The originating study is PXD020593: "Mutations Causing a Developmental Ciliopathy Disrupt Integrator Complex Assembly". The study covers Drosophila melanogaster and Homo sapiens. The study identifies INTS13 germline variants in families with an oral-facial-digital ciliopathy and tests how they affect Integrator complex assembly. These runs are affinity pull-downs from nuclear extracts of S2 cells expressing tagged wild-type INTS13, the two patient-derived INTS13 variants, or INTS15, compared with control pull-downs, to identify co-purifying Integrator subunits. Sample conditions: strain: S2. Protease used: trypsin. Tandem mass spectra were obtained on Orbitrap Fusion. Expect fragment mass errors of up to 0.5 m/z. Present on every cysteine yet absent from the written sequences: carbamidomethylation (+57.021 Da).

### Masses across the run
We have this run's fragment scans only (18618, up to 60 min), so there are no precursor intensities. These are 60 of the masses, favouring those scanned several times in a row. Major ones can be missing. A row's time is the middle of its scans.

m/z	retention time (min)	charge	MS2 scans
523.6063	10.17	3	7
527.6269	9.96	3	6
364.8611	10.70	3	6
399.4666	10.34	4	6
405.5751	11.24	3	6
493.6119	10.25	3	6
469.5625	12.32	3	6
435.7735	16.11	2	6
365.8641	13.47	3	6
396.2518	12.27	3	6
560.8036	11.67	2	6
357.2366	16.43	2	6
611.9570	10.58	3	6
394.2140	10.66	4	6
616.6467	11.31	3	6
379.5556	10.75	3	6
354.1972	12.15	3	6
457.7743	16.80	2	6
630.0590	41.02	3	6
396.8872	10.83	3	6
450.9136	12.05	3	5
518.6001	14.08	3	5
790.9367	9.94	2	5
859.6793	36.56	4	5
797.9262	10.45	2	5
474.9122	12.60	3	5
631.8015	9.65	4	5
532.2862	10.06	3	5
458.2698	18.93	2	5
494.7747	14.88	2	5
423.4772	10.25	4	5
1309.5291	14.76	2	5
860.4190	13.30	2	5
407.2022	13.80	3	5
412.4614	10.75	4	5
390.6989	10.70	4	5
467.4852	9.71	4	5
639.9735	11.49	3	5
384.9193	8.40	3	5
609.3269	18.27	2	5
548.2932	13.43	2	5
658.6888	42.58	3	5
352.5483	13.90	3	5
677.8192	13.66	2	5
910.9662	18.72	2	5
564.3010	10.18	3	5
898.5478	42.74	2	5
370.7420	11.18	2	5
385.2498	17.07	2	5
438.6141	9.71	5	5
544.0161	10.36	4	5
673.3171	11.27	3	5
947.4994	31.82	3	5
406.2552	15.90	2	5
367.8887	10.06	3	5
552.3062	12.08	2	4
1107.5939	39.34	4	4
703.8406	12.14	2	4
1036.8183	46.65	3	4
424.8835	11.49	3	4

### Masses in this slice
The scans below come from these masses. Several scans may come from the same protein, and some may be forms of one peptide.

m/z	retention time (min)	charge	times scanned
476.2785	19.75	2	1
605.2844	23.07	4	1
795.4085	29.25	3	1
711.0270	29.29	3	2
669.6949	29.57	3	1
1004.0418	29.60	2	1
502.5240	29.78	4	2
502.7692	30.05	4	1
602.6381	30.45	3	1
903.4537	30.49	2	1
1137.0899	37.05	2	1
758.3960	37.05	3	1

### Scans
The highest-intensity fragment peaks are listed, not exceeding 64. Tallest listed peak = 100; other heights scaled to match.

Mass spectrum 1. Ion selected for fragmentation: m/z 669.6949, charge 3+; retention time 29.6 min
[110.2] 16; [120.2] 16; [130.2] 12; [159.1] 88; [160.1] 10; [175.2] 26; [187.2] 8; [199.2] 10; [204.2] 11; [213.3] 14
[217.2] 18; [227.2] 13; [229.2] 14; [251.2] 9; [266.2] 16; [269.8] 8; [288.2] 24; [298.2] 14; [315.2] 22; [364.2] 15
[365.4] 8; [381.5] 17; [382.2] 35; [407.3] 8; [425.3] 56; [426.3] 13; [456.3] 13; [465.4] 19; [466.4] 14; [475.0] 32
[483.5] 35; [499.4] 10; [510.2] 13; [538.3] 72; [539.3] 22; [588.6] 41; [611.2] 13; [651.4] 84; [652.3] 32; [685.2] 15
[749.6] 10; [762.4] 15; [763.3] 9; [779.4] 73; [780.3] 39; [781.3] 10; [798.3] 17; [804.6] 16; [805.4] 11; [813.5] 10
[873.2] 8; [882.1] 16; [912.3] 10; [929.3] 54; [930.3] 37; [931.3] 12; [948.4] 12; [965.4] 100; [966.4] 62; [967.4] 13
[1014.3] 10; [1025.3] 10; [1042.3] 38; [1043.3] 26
Call: MLHQTFNGIWQLLHIR, very high
From: Integrator complex subunit 3 (IntS3, Q7PLS8)
Marked peaks: {"y1": 175.2, "y2": 288.2, "y3": 425.3, "y3++": 213.3, "y4": 538.3, "y4++": 269.8, "y5": 651.4, "y6": 779.4, "y7": 965.4, "y7++": 483.5, "y12++": 749.6, "y13++": 813.5, "y14++": 882.1, "y14+++": 588.6, "b3": 382.2, "b4": 510.2, "b5": 611.2, "b8": 929.3, "b8++": 465.4, "b9": 1042.3, "y6-NH3": 762.4, "y7-NH3": 948.4, "b3-H2O": 364.2, "b8-H2O++": 456.3, "a2": 217.2, "imm. H": 110.2, "imm. F": 120.2, "imm. W": 159.1, "y3 isotope": 426.3, "y4 isotope": 539.3, "y5 isotope": 652.3, "y6-NH3 isotope": 763.3, "y6 isotope": 780.3, "b8 isotope": 930.3, "y7 isotope": 966.4, "b9 isotope": 1043.3}

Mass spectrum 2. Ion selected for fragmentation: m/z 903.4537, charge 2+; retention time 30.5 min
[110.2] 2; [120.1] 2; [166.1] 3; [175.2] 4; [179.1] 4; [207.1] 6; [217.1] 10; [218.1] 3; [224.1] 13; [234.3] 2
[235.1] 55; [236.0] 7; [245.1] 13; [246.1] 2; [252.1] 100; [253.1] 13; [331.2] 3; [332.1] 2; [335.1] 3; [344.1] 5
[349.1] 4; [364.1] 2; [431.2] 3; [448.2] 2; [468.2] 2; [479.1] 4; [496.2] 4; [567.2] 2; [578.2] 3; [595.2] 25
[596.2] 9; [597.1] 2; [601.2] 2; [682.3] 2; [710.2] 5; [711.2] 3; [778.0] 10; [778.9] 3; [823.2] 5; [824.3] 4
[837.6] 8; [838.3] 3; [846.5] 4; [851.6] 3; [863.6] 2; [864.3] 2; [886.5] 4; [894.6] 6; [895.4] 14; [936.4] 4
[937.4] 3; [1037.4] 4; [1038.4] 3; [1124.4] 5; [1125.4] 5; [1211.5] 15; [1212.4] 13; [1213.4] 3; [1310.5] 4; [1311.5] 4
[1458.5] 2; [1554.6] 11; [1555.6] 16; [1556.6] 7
Call: NHPFVSSTLLDFLCR, very high
From: Integrator complex subunit 3 (IntS3, Q7PLS8)
Marked peaks: {"y2": 335.1, "y3": 448.2, "y5": 710.2, "y6": 823.2, "y7": 936.4, "y8": 1037.4, "y9": 1124.4, "y11": 1310.5, "y13": 1554.6, "y13++": 778.0, "y14++": 846.5, "b2": 252.1, "b3": 349.1, "b4": 496.2, "b6": 682.3, "y14-H2O++": 837.6, "b2-NH3": 235.1, "b4-NH3": 479.1, "a2": 224.1, "a4": 468.2, "a5": 567.2, "y4 or b5": 595.2, "y10 or b11": 1211.5, "precursor-NH3++": 895.4, "y5 isotope": 711.2, "y7 isotope": 937.4, "y8 isotope": 1038.4, "y11 isotope": 1311.5}

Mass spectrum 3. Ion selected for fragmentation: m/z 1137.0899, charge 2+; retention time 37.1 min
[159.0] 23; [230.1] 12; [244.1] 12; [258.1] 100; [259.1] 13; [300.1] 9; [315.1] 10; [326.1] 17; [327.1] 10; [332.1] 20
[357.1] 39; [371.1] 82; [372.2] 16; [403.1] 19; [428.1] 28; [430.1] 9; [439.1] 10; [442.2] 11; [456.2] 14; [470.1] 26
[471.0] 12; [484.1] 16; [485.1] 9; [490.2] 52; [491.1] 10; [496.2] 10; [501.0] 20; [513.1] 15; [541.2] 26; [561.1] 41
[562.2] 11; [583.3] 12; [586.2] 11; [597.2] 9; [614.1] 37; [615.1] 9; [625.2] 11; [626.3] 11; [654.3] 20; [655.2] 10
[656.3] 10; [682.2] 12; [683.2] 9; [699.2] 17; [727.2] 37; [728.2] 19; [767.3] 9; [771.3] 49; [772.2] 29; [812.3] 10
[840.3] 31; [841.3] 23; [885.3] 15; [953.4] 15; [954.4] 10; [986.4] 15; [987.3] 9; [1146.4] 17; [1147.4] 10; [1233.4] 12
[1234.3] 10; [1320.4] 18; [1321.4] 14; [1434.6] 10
Call: WAIIGWLISSCTNPIASANAK, very high
From: Integrator complex subunit 3 (IntS3, Q7PLS8)
Marked peaks: {"y3": 332.1, "y4": 403.1, "y5": 490.2, "y6": 561.1, "y8": 771.3, "y9": 885.3, "y10": 986.4, "y11": 1146.4, "y12": 1233.4, "y13": 1320.4, "b2": 258.1, "b3": 371.1, "b4": 484.1, "b5": 541.2, "b6": 727.2, "b7": 840.3, "b8": 953.4, "y3-NH3": 315.1, "a2": 230.1, "a4": 456.2, "a5": 513.1, "a6": 699.2, "a7": 812.3, "b3 isotope": 372.2, "y5 isotope": 491.1, "y6 isotope": 562.2, "b6 isotope": 728.2, "y8 isotope": 772.2, "b8 isotope": 954.4, "y10 isotope": 987.3, "y11 isotope": 1147.4, "y12 isotope": 1234.3, "y13 isotope": 1321.4}

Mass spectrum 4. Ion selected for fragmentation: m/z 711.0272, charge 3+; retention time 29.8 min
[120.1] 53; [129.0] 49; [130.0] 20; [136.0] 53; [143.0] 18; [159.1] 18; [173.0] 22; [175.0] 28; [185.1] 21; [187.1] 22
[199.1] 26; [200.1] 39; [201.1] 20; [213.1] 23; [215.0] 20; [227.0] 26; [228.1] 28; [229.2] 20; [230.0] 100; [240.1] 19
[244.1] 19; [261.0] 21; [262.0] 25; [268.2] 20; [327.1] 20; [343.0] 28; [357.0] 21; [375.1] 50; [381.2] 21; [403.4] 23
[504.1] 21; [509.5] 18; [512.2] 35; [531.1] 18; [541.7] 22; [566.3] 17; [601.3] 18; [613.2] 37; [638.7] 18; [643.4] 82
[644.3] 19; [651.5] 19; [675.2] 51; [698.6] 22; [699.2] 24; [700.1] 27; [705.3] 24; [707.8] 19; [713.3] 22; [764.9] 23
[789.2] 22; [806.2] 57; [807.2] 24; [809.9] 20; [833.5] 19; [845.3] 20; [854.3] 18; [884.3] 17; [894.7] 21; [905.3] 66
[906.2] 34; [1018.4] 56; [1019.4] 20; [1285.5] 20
Call: DNIM(ox)NIEPGILVMYHSIR, very high
From: Integrator complex subunit 3 (IntS3, Q7PLS8)
Marked peaks: {"y1": 175.0, "y3": 375.1, "y4": 512.2, "y5": 675.2, "y6": 806.2, "y7": 905.3, "y8": 1018.4, "y9++": 566.3, "y11": 1285.5, "y11++": 643.4, "y12++": 707.8, "y13++": 764.9, "b2": 230.0, "b3": 343.0, "b6-NH3": 700.1, "imm. Y": 136.0, "y6 isotope": 807.2, "y7 isotope": 906.2, "y8 isotope": 1019.4}

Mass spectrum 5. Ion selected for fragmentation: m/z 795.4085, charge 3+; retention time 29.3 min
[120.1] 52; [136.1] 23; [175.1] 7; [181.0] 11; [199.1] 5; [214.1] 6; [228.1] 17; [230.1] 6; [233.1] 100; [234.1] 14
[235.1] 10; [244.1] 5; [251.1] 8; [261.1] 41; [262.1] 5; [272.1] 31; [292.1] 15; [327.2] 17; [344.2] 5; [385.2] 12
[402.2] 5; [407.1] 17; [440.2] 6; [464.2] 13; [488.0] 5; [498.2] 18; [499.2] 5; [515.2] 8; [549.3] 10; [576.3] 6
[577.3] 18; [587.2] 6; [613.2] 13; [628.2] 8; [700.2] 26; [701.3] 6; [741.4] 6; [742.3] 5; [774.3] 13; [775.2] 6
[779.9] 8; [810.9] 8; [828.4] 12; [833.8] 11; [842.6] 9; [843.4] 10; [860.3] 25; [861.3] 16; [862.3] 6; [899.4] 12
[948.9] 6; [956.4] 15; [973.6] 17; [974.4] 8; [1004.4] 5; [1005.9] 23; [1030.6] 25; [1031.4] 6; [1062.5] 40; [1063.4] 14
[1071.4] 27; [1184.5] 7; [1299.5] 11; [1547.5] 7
Call: FIINVIHPTNDM(ox)LCSDIIPR, very high
From: Integrator complex subunit 3 (IntS3, Q7PLS8)
Marked peaks: {"y1": 175.1, "y2": 272.1, "y3": 385.2, "y4": 498.2, "y5": 613.2, "y7": 860.3, "y8": 973.6, "y13": 1547.5, "y13++": 774.3, "y15++": 899.4, "y16++": 948.9, "y17++": 1005.9, "y18++": 1062.5, "b2": 261.1, "b4": 488.0, "b5": 587.2, "y8-NH3": 956.4, "a2": 233.1, "y6 or b6": 700.2, "b14-H2O++ or y14-H2O++": 833.8, "y14++ or b14++": 842.6, "imm. F": 120.1, "y4 isotope": 499.2, "y7 isotope": 861.3, "y8 isotope": 974.4}

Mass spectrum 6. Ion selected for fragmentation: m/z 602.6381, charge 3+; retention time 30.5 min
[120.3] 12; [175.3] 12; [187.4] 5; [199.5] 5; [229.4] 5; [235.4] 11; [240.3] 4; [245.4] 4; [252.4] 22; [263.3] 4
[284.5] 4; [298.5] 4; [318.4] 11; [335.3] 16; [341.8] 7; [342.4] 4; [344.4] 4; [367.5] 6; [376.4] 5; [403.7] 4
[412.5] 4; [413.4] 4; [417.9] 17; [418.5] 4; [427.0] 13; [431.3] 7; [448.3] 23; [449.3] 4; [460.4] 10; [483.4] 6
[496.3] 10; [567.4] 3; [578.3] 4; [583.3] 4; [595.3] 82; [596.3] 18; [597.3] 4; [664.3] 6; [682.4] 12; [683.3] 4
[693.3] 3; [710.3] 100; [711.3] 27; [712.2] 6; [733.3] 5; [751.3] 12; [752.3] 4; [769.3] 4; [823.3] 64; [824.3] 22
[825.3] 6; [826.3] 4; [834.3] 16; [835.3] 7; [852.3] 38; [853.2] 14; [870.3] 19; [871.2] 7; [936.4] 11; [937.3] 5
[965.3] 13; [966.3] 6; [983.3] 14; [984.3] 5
Same neutral mass as scan 2, at another charge and at about the same time. Shared peaks include scan 2's b2, b4, b6, y2, y3, y5, y6 and y7.
Call: NHPFVSSTLLDFLCR, very high
From: Integrator complex subunit 3 (IntS3, Q7PLS8)
Marked peaks: {"y2": 335.3, "y3": 448.3, "y5": 710.3, "y6": 823.3, "y7": 936.4, "b2": 252.4, "b4": 496.3, "b6": 682.4, "b6++": 341.8, "b8": 870.3, "b9": 983.3, "y3-NH3": 431.3, "y5-NH3": 693.3, "b6-H2O": 664.3, "b7-H2O": 751.3, "b8-H2O++": 427.0, "y1 or b3++": 175.3, "y4 or b5": 595.3, "imm. F": 120.3, "y3 isotope": 449.3, "b6 isotope": 683.3, "y5 isotope": 711.3, "b7-H2O isotope": 752.3, "y6 isotope": 824.3, "b8 isotope": 871.2, "y7 isotope": 937.3, "b9 isotope": 984.3}

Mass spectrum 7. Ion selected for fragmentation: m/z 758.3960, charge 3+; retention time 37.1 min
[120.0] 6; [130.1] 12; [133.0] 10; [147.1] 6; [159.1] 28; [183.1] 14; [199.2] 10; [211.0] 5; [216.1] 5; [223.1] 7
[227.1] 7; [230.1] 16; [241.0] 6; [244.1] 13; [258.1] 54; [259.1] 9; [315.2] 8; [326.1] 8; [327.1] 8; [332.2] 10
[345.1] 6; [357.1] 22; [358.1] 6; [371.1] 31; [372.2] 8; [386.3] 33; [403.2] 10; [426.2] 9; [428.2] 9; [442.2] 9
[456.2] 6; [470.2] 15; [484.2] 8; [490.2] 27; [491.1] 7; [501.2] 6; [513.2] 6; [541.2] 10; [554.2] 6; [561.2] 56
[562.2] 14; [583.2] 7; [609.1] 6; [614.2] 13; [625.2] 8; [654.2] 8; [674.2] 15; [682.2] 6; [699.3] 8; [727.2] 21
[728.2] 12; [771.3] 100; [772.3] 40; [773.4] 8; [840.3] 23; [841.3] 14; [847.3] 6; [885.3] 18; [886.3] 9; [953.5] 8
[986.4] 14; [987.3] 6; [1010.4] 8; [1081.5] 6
The same neutral mass as scan 3, at another charge and at about the same time. The peaks in common include scan 3's b8, y3, y4, y5, y6, y8, y9 and y10.
Call: WAIIGWLISSCTNPIASANAK, very high
From: Integrator complex subunit 3 (IntS3, Q7PLS8)
Marked peaks: {"y1": 147.1, "y3": 332.2, "y4": 403.2, "y5": 490.2, "y6": 561.2, "y7": 674.2, "y8": 771.3, "y8++": 386.3, "y9": 885.3, "y10": 986.4, "b2": 258.1, "b3": 371.1, "b4": 484.2, "b5": 541.2, "b6": 727.2, "b7": 840.3, "b8": 953.5, "y3-NH3": 315.2, "a2": 230.1, "a4": 456.2, "a5": 513.2, "a6": 699.3, "imm. W": 159.1, "b3 isotope": 372.2, "y5 isotope": 491.1, "y6 isotope": 562.2, "b6 isotope": 728.2, "y8 isotope": 772.3, "b7 isotope": 841.3, "y9 isotope": 886.3, "y10 isotope": 987.3}

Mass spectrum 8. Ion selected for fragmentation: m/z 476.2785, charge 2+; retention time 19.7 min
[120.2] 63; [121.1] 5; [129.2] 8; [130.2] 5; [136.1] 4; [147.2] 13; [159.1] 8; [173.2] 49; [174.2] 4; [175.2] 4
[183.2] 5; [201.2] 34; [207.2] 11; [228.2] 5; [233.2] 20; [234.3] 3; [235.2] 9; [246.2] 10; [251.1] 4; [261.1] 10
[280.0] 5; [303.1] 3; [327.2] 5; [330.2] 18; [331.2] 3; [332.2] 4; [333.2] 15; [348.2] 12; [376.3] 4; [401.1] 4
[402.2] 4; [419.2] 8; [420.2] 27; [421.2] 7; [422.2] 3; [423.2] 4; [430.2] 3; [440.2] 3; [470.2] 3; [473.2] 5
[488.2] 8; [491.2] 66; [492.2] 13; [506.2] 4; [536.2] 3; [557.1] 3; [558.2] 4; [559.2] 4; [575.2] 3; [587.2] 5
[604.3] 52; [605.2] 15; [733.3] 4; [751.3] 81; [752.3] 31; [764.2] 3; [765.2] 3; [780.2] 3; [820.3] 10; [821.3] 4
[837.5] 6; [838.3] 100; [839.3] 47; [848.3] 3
Call: ISFLASSVK, very high
From: Integrator complex subunit 3 (IntS3, Q7PLS8)
Marked peaks: {"y1": 147.2, "y2": 246.2, "y3": 333.2, "y4": 420.2, "y5": 491.2, "y6": 604.3, "y7": 751.3, "y8": 838.3, "b2": 201.2, "b3": 348.2, "y2-H2O": 228.2, "y5-H2O": 473.2, "y7-H2O": 733.3, "y8-H2O": 820.3, "b2-H2O": 183.2, "b3-H2O": 330.2, "a2": 173.2, "imm. F": 120.2, "y4 isotope": 421.2, "y5 isotope": 492.2, "y6 isotope": 605.2, "y7 isotope": 752.3, "y8-H2O isotope": 821.3, "y8 isotope": 839.3}

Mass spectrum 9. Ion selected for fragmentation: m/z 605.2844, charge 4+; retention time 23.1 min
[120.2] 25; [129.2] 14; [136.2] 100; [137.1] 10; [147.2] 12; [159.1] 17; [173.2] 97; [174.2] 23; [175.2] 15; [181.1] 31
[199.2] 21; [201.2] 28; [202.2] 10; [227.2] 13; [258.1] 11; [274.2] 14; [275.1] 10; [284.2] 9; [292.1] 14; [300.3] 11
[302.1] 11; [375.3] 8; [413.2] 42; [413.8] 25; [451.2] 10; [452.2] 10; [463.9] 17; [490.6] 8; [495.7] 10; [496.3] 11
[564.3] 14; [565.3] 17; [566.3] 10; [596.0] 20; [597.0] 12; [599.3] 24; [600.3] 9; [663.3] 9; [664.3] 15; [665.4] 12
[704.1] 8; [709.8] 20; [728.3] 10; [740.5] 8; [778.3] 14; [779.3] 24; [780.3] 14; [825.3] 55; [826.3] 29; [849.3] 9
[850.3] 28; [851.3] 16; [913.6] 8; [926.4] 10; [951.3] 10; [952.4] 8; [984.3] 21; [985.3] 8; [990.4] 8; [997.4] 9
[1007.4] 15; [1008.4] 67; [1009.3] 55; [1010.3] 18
Call: YQDWFQDKYFATPESHSLR, very high
From: Integrator complex subunit 3 (IntS3, Q7PLS8)
Marked peaks: {"y3": 375.3, "y5": 599.3, "y5++": 300.3, "y6": 728.3, "y7": 825.3, "y7++": 413.2, "y8": 926.4, "y8++": 463.9, "y9": 997.4, "y15++": 913.6, "b2": 292.1, "b5": 740.5, "b2-H2O": 274.2, "b6-H2O": 850.3, "imm. F": 120.2, "imm. Y": 136.2, "imm. W": 159.1, "y5 isotope": 600.3, "y7 isotope": 826.3, "b6-H2O isotope": 851.3}

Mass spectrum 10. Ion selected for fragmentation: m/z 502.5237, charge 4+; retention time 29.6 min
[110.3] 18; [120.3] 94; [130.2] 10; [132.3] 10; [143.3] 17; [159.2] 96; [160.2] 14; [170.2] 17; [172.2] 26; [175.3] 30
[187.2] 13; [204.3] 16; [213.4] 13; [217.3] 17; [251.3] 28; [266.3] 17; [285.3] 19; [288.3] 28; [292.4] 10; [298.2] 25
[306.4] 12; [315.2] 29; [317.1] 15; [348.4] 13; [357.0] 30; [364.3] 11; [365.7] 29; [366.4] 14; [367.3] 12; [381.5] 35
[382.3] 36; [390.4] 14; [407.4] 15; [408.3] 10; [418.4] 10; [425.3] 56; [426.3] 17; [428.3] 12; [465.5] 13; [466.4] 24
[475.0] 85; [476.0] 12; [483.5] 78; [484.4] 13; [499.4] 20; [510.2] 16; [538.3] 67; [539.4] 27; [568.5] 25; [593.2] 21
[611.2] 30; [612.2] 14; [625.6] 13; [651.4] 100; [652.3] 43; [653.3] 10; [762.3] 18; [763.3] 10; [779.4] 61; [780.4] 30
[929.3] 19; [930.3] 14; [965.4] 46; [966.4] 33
The same neutral mass as scan 1, in a different charge state and at about the same time. The peaks in common include that scan's y2, y3, y3++, y4, y5, y6, y7 and y7++.
Call: MLHQTFNGIWQLLHIR, very high
From: Integrator complex subunit 3 (IntS3, Q7PLS8)
Marked peaks: {"y1": 175.3, "y2": 288.3, "y3": 425.3, "y3++": 213.4, "y4": 538.3, "y5": 651.4, "y6": 779.4, "y6++": 390.4, "y7": 965.4, "y7++": 483.5, "y9++": 568.5, "y10++": 625.6, "y11+++": 466.4, "b3": 382.3, "b4": 510.2, "b5": 611.2, "b5++": 306.4, "b8": 929.3, "b8++": 465.5, "b3-H2O": 364.3, "b5-H2O": 593.2, "imm. F": 120.3, "imm. W": 159.2, "y3 isotope": 426.3, "y4 isotope": 539.4, "b5 isotope": 612.2, "y5 isotope": 652.3, "y6 isotope": 780.4, "b8 isotope": 930.3, "y7 isotope": 966.4}

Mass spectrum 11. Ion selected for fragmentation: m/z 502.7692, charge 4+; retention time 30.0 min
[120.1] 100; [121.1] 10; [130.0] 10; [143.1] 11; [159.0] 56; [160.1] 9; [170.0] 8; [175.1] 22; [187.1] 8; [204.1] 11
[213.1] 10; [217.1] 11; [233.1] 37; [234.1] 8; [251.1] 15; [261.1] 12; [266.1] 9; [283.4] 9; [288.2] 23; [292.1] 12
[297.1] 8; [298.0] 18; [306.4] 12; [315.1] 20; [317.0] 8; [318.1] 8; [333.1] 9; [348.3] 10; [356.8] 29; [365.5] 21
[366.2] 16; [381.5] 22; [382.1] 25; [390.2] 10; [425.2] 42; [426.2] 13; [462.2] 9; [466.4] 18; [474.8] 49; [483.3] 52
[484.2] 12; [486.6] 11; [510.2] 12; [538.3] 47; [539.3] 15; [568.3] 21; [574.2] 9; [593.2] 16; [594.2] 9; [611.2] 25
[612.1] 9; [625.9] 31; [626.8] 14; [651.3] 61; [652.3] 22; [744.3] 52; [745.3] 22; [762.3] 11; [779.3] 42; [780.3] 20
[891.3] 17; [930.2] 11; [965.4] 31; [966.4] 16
Against scan 10, this peptide measures about 0.98 Da heavier. Recurring here: that scan's y4, y5, y6, y6++, y7, y7++, y9++ and y10++.
Call: MLHQTFN(deam)GIWQLLHIR, very high
From: Integrator complex subunit 3 (IntS3, Q7PLS8)
Marked peaks: {"y1": 175.1, "y2": 288.2, "y3": 425.2, "y3++": 213.1, "y4": 538.3, "y5": 651.3, "y6": 779.3, "y6++": 390.2, "y7": 965.4, "y7++": 483.3, "y9++": 568.3, "y10++": 625.9, "b3": 382.1, "b4": 510.2, "b5": 611.2, "b8": 930.2, "b5-H2O": 593.2, "a2": 217.1, "imm. F": 120.1, "imm. W": 159.0, "y3 isotope": 426.2, "y4 isotope": 539.3, "b5 isotope": 612.1, "y5 isotope": 652.3, "y6 isotope": 780.3, "y7 isotope": 966.4}

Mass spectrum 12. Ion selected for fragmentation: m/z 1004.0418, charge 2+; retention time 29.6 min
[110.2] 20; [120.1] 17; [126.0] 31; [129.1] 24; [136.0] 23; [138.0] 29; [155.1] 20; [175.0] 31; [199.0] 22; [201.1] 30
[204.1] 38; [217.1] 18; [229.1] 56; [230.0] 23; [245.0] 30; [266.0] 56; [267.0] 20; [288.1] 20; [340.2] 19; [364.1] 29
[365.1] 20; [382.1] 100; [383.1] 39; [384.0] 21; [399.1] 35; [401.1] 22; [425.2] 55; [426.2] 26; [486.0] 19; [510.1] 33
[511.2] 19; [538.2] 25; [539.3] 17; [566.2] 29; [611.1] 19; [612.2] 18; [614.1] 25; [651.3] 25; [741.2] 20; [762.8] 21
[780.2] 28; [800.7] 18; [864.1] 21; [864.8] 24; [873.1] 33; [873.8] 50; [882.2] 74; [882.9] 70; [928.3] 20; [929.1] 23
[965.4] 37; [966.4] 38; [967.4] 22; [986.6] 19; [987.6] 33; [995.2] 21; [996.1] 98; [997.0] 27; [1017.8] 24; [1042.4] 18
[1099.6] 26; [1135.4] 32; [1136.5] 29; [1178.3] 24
The same neutral mass as scan 10, in a different charge state and at about the same time. The peaks in common include that scan's b4, b5, y1, y2, y3, y4, y5 and y7.
Call: MLHQTFNGIWQLLHIR, very high
From: Integrator complex subunit 3 (IntS3, Q7PLS8)
Marked peaks: {"y1": 175.0, "y2": 288.1, "y3": 425.2, "y4": 538.2, "y5": 651.3, "y7": 965.4, "y9": 1135.4, "y14++": 882.2, "b2": 245.0, "b3": 382.1, "b4": 510.1, "b5": 611.1, "b9": 1042.4, "b3-H2O": 364.1, "b6-NH3": 741.2, "a2": 217.1, "precursor-H2O++": 995.2, "imm. F": 120.1, "y9 isotope": 1136.5}

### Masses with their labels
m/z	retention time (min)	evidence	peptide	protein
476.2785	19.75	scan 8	ISFLASSVK	IntS3
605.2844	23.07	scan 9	YQDWFQDKYFATPESHSLR	IntS3
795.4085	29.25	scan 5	FIINVIHPTNDM(ox)LCSDIIPR	IntS3
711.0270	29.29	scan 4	DNIM(ox)NIEPGILVMYHSIR	IntS3
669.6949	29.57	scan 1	MLHQTFNGIWQLLHIR	IntS3
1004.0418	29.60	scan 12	MLHQTFNGIWQLLHIR	IntS3
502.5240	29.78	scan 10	MLHQTFNGIWQLLHIR	IntS3
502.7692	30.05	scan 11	MLHQTFN(deam)GIWQLLHIR	IntS3
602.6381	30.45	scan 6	NHPFVSSTLLDFLCR	IntS3
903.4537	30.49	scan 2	NHPFVSSTLLDFLCR	IntS3
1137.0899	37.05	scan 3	WAIIGWLISSCTNPIASANAK	IntS3
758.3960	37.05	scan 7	WAIIGWLISSCTNPIASANAK	IntS3

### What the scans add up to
- Scans 1, 2, 3, 4, 5, 6, 7, 8, 9, 10, 11 and 12: 7 peptides of Integrator complex subunit 3 (IntS3, Q7PLS8). These scans cover residues 257-272, 290-298, 305-323, 329-369 and 384-416 of its 1068 residues.